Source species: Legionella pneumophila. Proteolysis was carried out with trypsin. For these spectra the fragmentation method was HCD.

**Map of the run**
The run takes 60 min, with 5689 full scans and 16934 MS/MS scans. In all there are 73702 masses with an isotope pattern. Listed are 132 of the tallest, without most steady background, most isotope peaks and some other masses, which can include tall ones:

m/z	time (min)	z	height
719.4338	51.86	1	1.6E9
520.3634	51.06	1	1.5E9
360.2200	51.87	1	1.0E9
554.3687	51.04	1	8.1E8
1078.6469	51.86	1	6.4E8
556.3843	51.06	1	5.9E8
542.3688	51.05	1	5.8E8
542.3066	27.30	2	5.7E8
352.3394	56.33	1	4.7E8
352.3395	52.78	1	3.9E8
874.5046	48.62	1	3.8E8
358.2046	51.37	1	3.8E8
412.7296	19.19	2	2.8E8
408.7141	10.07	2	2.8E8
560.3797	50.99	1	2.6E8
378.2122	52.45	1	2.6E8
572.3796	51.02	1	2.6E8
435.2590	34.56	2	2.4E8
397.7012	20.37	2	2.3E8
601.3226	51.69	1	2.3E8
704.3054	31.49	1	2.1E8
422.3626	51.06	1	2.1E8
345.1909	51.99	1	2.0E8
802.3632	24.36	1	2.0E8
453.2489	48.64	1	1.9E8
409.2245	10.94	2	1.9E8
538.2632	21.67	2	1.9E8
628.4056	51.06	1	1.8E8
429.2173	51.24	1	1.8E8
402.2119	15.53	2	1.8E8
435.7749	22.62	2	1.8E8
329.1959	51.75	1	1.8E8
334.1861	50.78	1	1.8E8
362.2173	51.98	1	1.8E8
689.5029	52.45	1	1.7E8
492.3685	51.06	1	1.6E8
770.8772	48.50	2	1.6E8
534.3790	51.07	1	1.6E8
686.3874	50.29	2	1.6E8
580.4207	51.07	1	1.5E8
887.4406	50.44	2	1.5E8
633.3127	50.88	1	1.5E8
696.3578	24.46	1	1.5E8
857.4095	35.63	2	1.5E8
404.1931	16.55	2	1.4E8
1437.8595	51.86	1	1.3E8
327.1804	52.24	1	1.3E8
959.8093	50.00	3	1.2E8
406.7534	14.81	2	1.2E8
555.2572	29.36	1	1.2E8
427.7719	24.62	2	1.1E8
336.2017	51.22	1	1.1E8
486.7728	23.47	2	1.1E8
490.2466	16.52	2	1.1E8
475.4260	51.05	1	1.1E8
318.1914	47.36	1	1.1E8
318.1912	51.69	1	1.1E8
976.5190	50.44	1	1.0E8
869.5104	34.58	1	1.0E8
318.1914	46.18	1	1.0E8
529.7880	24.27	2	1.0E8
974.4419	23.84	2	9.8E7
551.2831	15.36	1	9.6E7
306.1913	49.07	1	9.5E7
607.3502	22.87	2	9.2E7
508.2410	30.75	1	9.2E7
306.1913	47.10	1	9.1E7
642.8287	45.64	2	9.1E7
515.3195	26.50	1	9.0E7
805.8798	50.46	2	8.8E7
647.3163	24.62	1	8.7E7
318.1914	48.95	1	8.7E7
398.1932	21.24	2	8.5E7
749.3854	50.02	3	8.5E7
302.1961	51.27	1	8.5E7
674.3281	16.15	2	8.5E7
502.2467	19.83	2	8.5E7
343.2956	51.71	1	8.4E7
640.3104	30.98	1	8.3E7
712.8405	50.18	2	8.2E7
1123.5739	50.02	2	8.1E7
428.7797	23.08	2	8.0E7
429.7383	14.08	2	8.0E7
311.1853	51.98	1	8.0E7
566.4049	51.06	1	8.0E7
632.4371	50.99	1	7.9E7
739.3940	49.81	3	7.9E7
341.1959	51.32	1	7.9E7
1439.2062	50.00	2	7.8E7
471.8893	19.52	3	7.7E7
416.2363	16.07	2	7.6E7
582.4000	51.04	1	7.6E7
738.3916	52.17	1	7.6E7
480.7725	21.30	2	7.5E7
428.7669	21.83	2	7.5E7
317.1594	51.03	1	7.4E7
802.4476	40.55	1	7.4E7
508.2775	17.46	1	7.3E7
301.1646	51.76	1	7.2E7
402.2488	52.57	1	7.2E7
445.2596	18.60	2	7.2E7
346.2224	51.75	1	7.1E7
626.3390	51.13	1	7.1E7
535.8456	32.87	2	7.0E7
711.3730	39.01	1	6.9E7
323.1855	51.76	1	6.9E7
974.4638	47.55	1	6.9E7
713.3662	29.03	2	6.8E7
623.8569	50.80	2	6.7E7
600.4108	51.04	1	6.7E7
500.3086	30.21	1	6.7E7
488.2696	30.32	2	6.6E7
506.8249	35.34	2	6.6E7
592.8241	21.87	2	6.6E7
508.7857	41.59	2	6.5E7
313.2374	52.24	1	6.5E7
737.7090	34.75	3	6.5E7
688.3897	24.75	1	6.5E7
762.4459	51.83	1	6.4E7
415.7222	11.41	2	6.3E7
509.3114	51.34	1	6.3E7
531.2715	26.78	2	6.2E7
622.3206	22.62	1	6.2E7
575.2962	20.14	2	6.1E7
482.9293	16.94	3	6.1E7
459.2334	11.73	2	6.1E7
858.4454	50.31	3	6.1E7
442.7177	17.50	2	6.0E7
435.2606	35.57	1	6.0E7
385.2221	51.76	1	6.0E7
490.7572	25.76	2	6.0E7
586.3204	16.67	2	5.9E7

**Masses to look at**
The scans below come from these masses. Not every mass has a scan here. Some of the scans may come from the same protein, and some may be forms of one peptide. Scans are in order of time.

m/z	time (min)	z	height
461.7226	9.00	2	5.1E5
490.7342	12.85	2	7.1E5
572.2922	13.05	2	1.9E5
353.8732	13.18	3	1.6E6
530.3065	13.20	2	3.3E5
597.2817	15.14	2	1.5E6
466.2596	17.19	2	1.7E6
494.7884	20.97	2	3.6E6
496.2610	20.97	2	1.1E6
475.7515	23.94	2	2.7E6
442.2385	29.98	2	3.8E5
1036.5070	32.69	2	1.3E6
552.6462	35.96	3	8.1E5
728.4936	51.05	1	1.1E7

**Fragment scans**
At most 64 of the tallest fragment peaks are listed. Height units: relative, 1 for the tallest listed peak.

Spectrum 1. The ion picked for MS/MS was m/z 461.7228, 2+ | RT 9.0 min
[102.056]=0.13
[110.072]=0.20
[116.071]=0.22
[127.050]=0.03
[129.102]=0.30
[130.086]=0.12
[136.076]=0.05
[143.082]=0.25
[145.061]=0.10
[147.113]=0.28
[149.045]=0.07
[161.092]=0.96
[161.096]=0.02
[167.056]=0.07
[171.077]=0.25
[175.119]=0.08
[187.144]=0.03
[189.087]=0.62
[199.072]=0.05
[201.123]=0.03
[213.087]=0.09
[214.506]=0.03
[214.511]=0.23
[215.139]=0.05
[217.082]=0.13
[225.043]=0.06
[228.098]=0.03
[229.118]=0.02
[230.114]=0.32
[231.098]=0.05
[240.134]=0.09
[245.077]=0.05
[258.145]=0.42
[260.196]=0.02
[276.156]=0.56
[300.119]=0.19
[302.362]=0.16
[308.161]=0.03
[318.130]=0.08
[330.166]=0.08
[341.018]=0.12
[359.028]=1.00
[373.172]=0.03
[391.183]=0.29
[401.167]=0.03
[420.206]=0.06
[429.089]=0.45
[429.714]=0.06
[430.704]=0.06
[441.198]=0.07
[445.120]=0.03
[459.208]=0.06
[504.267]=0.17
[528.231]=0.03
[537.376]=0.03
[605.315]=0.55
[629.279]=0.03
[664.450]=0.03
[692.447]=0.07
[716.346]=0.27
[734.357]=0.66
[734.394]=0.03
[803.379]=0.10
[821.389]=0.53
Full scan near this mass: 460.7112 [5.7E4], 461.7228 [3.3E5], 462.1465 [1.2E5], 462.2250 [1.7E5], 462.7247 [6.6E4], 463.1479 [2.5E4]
Fragment matches: 147.11 = y1, 276.16 = y2, 391.18 = y3, 504.27 = y4, 605.32 = y5, 734.36 = y6, 821.39 = y7, 189.09 = b2, 318.13 = b3, 129.10 = y1-H2O, 130.09 = y1-NH3, 258.15 = y2-H2O, 373.17 = y3-H2O, 716.35 = y6-H2O, 803.38 = y7-H2O, 171.08 = b2-H2O, 300.12 = b3-H2O, 401.17 = b4-H2O, 629.28 = b6-H2O, 161.09 = a2, 187.14 = internal-TL-CO, 199.07 = internal-SE-H2O, 201.12 = internal-LD-CO, 213.09 = internal-ET-H2O, 215.14 = internal-TL, 217.08 = internal-SE, 229.12 = internal-LD, 231.10 = internal-ET, 245.08 = internal-DE, 330.17 = internal-TLD, 459.21 = internal-ETLD, 102.06 = imm. E
Plausible peptides:
  TSETLDEK [99%]
Protein: Microtubule-binding protein (JBJ86_07520, A0AAN5PFR1)

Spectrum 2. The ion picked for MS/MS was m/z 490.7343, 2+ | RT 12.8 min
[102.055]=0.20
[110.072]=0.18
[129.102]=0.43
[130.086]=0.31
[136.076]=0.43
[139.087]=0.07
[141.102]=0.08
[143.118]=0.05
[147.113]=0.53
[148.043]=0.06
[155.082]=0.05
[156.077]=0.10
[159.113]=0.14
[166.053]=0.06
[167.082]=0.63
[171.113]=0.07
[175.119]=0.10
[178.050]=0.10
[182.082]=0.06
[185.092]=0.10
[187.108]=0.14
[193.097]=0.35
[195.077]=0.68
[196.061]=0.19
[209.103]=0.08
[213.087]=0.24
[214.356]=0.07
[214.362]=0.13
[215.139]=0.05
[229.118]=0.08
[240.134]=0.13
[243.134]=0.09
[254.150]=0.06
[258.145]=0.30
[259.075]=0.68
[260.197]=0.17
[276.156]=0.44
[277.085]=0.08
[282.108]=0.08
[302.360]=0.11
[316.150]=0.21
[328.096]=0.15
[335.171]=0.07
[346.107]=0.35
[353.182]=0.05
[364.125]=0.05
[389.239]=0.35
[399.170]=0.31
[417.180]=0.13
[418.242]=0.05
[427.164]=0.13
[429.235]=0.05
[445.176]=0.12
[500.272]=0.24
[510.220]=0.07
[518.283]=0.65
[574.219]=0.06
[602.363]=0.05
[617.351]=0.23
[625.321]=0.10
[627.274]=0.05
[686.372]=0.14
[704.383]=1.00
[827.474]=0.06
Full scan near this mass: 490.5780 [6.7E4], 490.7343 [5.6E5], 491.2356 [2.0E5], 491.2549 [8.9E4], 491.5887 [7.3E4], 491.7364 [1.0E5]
Fragment matches: 147.11 = y1, 276.16 = y2, 389.24 = y3, 518.28 = y4, 617.35 = y5, 704.38 = y6, 277.09 = b2, 129.10 = y1-H2O, 130.09 = y1-NH3, 258.15 = y2-H2O, 500.27 = y4-H2O, 686.37 = y6-H2O, 213.09 = b2-CH4SO, 259.08 = b2-H2O, 346.11 = b3-H2O, 445.18 = b4-H2O, 574.22 = b5-H2O, 102.06 = a1, 159.11 = internal-SV-CO, 187.11 = internal-SV, 215.14 = internal-EI-CO, 229.12 = internal-VE, 243.13 = internal-EI, 316.15 = internal-SVE, 429.24 = internal-SVEI
Plausible peptides:
  EM(ox)SVEIEK [99%]
Protein: Microtubule-binding protein (JBJ86_07520, A0AAN5PFR1)

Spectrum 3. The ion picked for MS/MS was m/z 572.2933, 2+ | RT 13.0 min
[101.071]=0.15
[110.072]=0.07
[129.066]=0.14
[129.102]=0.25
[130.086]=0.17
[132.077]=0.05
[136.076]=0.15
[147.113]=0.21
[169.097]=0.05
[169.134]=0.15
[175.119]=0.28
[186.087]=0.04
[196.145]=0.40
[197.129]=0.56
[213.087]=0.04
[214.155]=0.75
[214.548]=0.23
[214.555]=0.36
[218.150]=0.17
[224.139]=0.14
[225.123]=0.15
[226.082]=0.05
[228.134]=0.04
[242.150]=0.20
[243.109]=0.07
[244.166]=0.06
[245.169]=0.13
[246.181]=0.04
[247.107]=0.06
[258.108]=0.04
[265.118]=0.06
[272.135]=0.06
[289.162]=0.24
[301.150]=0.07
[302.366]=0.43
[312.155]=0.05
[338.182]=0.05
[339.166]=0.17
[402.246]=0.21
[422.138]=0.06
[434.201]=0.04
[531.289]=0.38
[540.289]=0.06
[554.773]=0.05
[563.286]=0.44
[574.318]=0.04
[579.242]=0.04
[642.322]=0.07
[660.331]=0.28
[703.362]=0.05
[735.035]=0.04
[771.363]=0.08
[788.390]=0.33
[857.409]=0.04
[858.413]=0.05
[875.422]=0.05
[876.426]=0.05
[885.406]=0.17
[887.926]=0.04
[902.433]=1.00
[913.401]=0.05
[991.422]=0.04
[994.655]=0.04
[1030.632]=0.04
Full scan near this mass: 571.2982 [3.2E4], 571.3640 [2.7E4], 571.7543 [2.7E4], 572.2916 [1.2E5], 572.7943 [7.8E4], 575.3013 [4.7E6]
Fragment matches: 175.12 = y1, 289.16 = y2, 402.25 = y3, 531.29 = y4, 660.33 = y5, 788.39 = y6, 902.43 = y7, 242.15 = b2, 272.14 = y2-NH3, 642.32 = y5-H2O, 771.36 = y6-NH3, 885.41 = y7-NH3, 224.14 = b2-H2O, 225.12 = b2-NH3, 338.18 = b3-H2O, 339.17 = b3-NH3, 101.07 = a1, 214.16 = a2, 563.29 = p-H2O^2+, 228.13 = internal-IN, 243.11 = internal-NQ, 258.11 = internal-QE
Plausible peptides:
  QINQEELNR [99%]
Protein: Microtubule-binding protein (JBJ86_07520, A0AAN5PFR1)

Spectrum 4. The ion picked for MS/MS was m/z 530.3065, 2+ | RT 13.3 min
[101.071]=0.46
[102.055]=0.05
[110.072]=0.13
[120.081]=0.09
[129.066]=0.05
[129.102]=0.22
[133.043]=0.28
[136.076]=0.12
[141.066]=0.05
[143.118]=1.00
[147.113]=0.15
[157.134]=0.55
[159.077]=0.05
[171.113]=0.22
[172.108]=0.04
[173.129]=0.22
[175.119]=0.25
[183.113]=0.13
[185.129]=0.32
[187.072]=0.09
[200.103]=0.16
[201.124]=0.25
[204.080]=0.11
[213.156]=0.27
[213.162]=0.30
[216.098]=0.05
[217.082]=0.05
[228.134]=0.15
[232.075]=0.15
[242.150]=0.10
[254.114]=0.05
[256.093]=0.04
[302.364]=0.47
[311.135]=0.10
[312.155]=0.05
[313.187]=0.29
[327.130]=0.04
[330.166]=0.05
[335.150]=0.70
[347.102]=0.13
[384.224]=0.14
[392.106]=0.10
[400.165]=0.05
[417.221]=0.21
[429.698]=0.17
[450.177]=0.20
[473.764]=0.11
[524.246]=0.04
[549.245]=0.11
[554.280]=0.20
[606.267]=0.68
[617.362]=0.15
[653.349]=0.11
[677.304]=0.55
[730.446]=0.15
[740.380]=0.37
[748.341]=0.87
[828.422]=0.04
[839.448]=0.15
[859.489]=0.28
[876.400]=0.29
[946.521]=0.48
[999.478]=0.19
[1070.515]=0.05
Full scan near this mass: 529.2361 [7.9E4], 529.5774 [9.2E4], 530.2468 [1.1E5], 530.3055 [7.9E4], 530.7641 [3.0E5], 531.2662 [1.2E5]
Fragment matches: 147.11 = y1, 617.36 = y5, 730.45 = y6, 859.49 = y7, 946.52 = y8, 473.76 = y8^2+, 201.12 = b2, 330.17 = b3, 129.10 = y1-H2O, 183.11 = b2-H2O, 312.16 = b3-H2O, 173.13 = a2, 101.07 = imm. Q, 102.06 = imm. E
Plausible peptides:
  ISELDQVKK [90%]
Protein: Microtubule-binding protein (JBJ86_07520, A0AAN5PFR1)

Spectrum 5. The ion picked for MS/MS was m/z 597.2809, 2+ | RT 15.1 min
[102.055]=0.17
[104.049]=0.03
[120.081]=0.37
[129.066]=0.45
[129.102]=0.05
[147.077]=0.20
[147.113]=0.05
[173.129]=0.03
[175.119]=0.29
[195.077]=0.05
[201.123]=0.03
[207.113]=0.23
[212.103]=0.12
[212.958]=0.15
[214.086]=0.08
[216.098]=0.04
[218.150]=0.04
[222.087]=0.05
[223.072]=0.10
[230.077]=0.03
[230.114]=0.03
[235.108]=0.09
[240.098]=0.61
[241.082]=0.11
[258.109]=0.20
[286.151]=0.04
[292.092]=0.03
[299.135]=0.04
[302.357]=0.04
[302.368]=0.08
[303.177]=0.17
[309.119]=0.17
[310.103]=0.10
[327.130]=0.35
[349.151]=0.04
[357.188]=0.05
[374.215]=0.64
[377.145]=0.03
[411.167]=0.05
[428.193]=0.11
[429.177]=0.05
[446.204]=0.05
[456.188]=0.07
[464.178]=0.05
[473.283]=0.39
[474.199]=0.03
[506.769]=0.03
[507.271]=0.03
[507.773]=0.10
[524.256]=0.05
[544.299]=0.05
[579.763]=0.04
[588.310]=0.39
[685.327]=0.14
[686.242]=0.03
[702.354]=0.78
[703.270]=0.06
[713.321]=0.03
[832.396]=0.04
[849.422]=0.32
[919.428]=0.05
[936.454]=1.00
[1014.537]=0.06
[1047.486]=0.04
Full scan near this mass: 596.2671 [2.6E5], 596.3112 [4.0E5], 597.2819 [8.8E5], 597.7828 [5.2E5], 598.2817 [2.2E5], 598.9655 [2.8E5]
Fragment matches: 175.12 = y1, 303.18 = y2, 374.22 = y3, 473.28 = y4, 588.31 = y5, 702.35 = y6, 849.42 = y7, 936.45 = y8, 258.11 = b2, 286.15 = y2-NH3, 357.19 = y3-NH3, 685.33 = y6-NH3, 832.40 = y7-NH3, 919.43 = y8-NH3, 1047.49 = y9-NH3, 240.10 = b2-H2O, 241.08 = b2-NH3, 327.13 = b3-H2O, 474.20 = b4-H2O, 703.27 = b6-H2O, 102.06 = a1, 230.11 = a2, 207.11 = internal-SF-CO, 216.10 = internal-QS, 230.08 = internal-ND, 235.11 = internal-SF, 349.15 = internal-SFN, 377.15 = internal-FND, 464.18 = internal-SFND, 120.08 = imm. F
Plausible peptides:
  EQSFNDVAQR [99%]
Protein: Microtubule-binding protein (JBJ86_07520, A0AAN5PFR1)

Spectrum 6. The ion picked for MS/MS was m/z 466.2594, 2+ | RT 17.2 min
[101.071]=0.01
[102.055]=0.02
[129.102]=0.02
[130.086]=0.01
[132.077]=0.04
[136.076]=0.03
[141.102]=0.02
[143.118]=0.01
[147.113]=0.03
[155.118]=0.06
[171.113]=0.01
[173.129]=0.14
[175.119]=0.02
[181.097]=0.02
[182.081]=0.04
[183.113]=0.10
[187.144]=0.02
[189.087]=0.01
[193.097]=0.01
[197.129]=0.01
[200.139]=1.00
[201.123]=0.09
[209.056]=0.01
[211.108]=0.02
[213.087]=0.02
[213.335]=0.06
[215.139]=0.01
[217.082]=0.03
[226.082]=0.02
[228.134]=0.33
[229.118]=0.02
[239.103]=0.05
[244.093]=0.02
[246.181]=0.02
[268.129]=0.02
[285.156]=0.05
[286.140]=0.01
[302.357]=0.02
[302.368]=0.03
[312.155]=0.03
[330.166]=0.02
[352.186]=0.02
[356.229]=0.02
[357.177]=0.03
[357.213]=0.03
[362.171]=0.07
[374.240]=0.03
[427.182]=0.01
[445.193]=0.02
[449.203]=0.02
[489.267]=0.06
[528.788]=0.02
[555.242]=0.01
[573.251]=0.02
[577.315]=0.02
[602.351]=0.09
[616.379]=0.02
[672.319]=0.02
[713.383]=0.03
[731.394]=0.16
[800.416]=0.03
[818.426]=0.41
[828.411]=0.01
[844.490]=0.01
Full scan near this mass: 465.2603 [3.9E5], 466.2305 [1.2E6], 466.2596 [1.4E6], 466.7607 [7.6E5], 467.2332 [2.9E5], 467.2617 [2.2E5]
Against scan 4, this peptide measures about 128.09 Da lighter. The peaks in common include scan 4's b2, b3 and y1. Shifted by that mass: that scan's y5 to 489.27 (y4 here), y6 to 602.35 (y5 here), y7 to 731.39 (y6 here), y8 to 818.43 (y7 here).
Fragment matches: 147.11 = y1, 246.18 = y2, 374.24 = y3, 489.27 = y4, 602.35 = y5, 731.39 = y6, 818.43 = y7, 201.12 = b2, 330.17 = b3, 129.10 = y1-H2O, 130.09 = y1-NH3, 356.23 = y3-H2O, 357.21 = y3-NH3, 713.38 = y6-H2O, 800.42 = y7-H2O, 183.11 = b2-H2O, 312.16 = b3-H2O, 173.13 = a2, 357.18 = internal-LDQ, 445.19 = internal-SELD, 101.07 = imm. Q, 102.06 = imm. E
Plausible peptides:
  ISELDQVK [99%]
Protein: Microtubule-binding protein (JBJ86_07520, A0AAN5PFR1)

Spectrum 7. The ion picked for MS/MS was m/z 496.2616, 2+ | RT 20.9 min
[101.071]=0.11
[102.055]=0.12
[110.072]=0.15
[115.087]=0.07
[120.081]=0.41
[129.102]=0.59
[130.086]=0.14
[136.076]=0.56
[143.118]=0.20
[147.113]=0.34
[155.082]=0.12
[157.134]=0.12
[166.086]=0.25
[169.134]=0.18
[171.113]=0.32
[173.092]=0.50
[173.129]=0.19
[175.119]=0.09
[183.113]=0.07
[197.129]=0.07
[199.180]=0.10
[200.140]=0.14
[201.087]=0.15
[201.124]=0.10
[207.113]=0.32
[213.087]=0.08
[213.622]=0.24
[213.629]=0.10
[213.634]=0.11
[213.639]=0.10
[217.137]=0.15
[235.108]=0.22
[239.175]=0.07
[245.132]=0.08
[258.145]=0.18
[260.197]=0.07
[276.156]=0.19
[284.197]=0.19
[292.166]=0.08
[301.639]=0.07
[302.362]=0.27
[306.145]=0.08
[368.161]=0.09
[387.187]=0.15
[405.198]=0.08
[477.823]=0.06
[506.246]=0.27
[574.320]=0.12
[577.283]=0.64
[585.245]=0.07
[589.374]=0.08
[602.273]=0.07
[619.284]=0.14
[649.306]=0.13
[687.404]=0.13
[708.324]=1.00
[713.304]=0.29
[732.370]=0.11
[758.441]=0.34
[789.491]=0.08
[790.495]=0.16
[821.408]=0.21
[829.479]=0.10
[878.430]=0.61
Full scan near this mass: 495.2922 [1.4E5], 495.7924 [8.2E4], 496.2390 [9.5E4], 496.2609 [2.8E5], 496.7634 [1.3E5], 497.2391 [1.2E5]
Fragment matches: 147.11 = y1, 276.16 = y2, 405.20 = y3, 506.25 = y4, 577.28 = y5, 708.32 = y6, 821.41 = y7, 878.43 = y8, 171.11 = b2, 284.20 = b3, 129.10 = y1-H2O, 130.09 = y1-NH3, 258.15 = y2-H2O, 387.19 = y3-H2O, 143.12 = a2, 102.06 = imm. E
Plausible peptides:
  LGIMATEEK [99%]
Protein: Microtubule-binding protein (JBJ86_07520, A0AAN5PFR1)

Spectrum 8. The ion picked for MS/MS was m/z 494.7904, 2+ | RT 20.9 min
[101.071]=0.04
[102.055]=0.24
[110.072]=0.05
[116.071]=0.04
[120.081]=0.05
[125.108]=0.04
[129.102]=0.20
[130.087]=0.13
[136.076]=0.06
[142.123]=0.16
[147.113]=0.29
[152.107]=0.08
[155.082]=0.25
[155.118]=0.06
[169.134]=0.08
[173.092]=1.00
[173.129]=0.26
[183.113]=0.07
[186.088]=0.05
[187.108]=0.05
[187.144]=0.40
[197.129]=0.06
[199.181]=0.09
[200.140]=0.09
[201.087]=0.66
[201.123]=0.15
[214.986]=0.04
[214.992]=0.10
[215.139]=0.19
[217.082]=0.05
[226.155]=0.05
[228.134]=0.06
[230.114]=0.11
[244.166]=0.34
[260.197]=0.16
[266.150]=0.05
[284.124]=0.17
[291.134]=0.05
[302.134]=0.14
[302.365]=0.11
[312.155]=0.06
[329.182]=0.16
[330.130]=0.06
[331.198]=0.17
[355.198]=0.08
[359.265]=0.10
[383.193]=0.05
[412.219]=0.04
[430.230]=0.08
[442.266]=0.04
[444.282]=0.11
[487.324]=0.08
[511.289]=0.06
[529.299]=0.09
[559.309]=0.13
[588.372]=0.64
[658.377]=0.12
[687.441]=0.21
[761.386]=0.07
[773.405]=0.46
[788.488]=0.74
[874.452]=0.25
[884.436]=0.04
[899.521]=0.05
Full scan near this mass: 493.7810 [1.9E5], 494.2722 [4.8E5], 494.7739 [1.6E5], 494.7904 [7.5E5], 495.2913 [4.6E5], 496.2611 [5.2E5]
Fragment matches: 147.11 = y1, 260.20 = y2, 359.27 = y3, 487.32 = y4, 244.17 = y4^2+, 588.37 = y5, 687.44 = y6, 788.49 = y7, 201.09 = b2, 302.13 = b3, 129.10 = y1-H2O, 130.09 = y1-NH3, 899.52 = y8-H2O, 284.12 = b3-H2O, 383.19 = b4-H2O, 173.09 = a2, 173.13 = internal-TV-CO, 183.11 = internal-TV-H2O, 200.14 = internal-QV-CO, 201.12 = internal-TV, 228.13 = internal-QV, 230.11 = internal-TQ, 329.18 = internal-VTQ, 430.23 = internal-TVTQ, 442.27 = internal-TQVL, 101.07 = imm. Q, 102.06 = imm. E
Plausible peptides:
  AETVTQVLK [99%]
Protein: Microtubule-binding protein (JBJ86_07520, A0AAN5PFR1)

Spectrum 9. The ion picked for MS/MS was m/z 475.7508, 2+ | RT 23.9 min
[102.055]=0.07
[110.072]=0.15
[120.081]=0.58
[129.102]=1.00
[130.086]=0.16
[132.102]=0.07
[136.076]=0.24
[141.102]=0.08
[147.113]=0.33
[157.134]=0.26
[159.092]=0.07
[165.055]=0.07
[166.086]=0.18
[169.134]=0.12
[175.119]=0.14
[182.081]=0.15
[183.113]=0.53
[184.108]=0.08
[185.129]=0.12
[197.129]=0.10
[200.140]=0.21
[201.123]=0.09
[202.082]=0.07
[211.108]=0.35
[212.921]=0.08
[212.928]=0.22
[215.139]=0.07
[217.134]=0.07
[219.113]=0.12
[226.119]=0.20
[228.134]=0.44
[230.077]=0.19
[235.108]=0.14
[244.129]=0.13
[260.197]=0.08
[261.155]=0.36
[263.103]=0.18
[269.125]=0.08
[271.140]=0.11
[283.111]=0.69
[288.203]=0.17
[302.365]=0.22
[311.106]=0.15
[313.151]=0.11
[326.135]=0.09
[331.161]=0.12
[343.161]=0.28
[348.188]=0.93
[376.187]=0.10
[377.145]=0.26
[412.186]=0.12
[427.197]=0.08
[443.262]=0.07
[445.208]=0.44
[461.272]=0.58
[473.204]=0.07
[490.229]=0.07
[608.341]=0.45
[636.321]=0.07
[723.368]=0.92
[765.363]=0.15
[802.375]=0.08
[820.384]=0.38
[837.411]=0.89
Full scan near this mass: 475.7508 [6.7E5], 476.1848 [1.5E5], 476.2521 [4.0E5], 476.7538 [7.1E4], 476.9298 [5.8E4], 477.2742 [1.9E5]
Fragment matches: 147.11 = y1, 261.16 = y2, 348.19 = y3, 461.27 = y4, 608.34 = y5, 723.37 = y6, 837.41 = y7, 228.13 = b2, 343.16 = b3, 490.23 = b4, 129.10 = y1-H2O, 130.09 = y1-NH3, 244.13 = y2-NH3, 331.16 = y3-NH3, 443.26 = y4-H2O, 820.38 = y7-NH3, 211.11 = b2-NH3, 326.14 = b3-NH3, 473.20 = b4-NH3, 200.14 = a2, 183.11 = internal-LS-H2O, 201.12 = internal-LS, 202.08 = internal-SN, 230.08 = internal-ND, 235.11 = internal-DF-CO, 263.10 = internal-DF, 376.19 = internal-DFL, 377.15 = internal-NDF, 120.08 = imm. F
Plausible peptides:
  LNDFLSNK [99%]
Protein: Microtubule-binding protein (JBJ86_07520, A0AAN5PFR1)

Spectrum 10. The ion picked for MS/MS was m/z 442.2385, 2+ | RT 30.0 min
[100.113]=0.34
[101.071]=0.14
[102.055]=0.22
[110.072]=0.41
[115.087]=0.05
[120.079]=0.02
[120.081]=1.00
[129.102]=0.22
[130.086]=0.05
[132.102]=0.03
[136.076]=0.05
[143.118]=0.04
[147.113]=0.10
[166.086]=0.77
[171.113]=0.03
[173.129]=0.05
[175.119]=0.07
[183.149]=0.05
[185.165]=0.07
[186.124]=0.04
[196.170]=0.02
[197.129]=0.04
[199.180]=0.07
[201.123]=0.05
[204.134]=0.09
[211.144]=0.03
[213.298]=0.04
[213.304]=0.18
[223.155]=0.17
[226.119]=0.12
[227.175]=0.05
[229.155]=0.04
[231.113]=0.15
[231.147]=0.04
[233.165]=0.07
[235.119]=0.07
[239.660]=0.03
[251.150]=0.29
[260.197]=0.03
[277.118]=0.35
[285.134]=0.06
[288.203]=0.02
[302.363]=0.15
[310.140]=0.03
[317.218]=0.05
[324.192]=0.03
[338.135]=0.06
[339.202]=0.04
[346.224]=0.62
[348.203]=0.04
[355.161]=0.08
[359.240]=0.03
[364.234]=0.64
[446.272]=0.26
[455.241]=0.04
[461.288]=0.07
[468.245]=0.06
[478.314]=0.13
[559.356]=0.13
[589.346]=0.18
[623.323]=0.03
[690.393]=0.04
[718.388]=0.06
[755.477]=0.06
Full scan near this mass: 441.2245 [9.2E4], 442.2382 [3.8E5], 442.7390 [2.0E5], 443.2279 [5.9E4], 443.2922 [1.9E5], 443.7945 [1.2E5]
Fragment matches: 166.09 = y1, 235.12 = b2, 348.20 = b3, 461.29 = b4, 231.15 = b4^2+, 718.39 = b6, 277.12 = y2-NH3, 690.39 = a6, 101.07 = imm. Q, 102.06 = imm. E, 110.07 = imm. H, 120.08 = imm. F
Plausible peptides:
  HPILEQF [80%]
Protein: Outer membrane beta-barrel protein (JBJ86_02645, A0AAN5PHE2), if the peptide is right

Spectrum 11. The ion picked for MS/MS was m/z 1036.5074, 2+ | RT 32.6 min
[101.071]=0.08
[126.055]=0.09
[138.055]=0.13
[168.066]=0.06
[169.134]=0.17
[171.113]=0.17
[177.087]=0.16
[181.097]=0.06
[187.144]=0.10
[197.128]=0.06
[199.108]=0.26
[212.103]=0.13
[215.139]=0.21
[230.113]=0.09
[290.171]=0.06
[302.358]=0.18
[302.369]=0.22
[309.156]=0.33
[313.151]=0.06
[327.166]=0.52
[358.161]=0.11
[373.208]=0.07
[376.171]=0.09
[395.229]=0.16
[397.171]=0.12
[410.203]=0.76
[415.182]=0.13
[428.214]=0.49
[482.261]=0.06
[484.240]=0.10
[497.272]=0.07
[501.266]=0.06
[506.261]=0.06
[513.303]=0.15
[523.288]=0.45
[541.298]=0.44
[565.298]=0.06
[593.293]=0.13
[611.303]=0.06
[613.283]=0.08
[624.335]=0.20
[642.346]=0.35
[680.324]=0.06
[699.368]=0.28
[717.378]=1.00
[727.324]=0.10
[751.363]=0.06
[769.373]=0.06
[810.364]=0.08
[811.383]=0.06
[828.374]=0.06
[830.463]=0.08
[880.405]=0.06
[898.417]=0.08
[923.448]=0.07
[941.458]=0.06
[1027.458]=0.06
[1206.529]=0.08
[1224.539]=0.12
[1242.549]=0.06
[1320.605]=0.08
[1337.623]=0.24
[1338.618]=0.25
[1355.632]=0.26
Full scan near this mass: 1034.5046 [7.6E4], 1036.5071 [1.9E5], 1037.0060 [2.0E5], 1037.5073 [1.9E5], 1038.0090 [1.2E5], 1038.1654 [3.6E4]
Fragment matches: 177.09 = y2, 290.17 = y3, 717.38 = y7, 830.46 = y8, 415.18 = b4, 611.30 = b6, 769.37 = b8, 898.42 = b9, 1027.46 = b10, 1242.55 = b12, 1355.63 = b13, 373.21 = y4-H2O, 501.27 = y5-H2O, 699.37 = y7-H2O, 397.17 = b4-H2O, 593.29 = b6-H2O, 680.32 = b7-H2O, 751.36 = b8-H2O, 880.41 = b9-H2O, 1224.54 = b12-H2O, 1337.62 = b13-H2O, 1338.62 = b13-NH3, 309.16 = internal-PTQ-H2O, 327.17 = internal-PTQ, 395.23 = internal-PTPV, 428.21 = internal-PTQT, 482.26 = internal-PTPVS, 484.24 = internal-PVSAE, 541.30 = internal-PTQTL, 613.28 = internal-PVSAEE, 642.35 = internal-PTQTLT, 101.07 = imm. Q
Plausible peptides:
  ESPTPVSAEENTIPTQTLTG [90%]
Protein: Microtubule-binding protein (JBJ86_07520, A0AAN5PFR1)

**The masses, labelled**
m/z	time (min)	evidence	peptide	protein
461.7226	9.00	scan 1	TSETLDEK	Microtubule-binding protein (A0AAN5PFR1)
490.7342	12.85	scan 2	EM(ox)SVEIEK	Microtubule-binding protein (A0AAN5PFR1)
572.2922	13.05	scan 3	QINQEELNR	Microtubule-binding protein (A0AAN5PFR1)
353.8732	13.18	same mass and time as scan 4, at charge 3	ISELDQVKK	Microtubule-binding protein (A0AAN5PFR1)
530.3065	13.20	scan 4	ISELDQVKK	Microtubule-binding protein (A0AAN5PFR1)
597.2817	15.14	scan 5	EQSFNDVAQR	Microtubule-binding protein (A0AAN5PFR1)
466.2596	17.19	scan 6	ISELDQVK	Microtubule-binding protein (A0AAN5PFR1)
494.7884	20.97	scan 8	AETVTQVLK	Microtubule-binding protein (A0AAN5PFR1)
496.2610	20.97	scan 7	LGIMATEEK	Microtubule-binding protein (A0AAN5PFR1)
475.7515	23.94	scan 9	LNDFLSNK	Microtubule-binding protein (A0AAN5PFR1)
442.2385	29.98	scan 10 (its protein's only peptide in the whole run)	HPILEQF (uncertain)	Outer membrane beta-barrel protein (A0AAN5PHE2), if the peptide is right (rests on one peptide)
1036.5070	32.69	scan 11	ESPTPVSAEENTIPTQTLTG	Microtubule-binding protein (A0AAN5PFR1)
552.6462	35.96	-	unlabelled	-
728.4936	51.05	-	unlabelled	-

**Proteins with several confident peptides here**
- Scans 1, 2, 3, 4, 5, 6, 7, 8, 9 and 11: 10 peptides of Microtubule-binding protein (JBJ86_07520, A0AAN5PFR1). These scans cover residues 214-221, 230-238, 254-279, 303-320 and 377-405 of its 405 residues.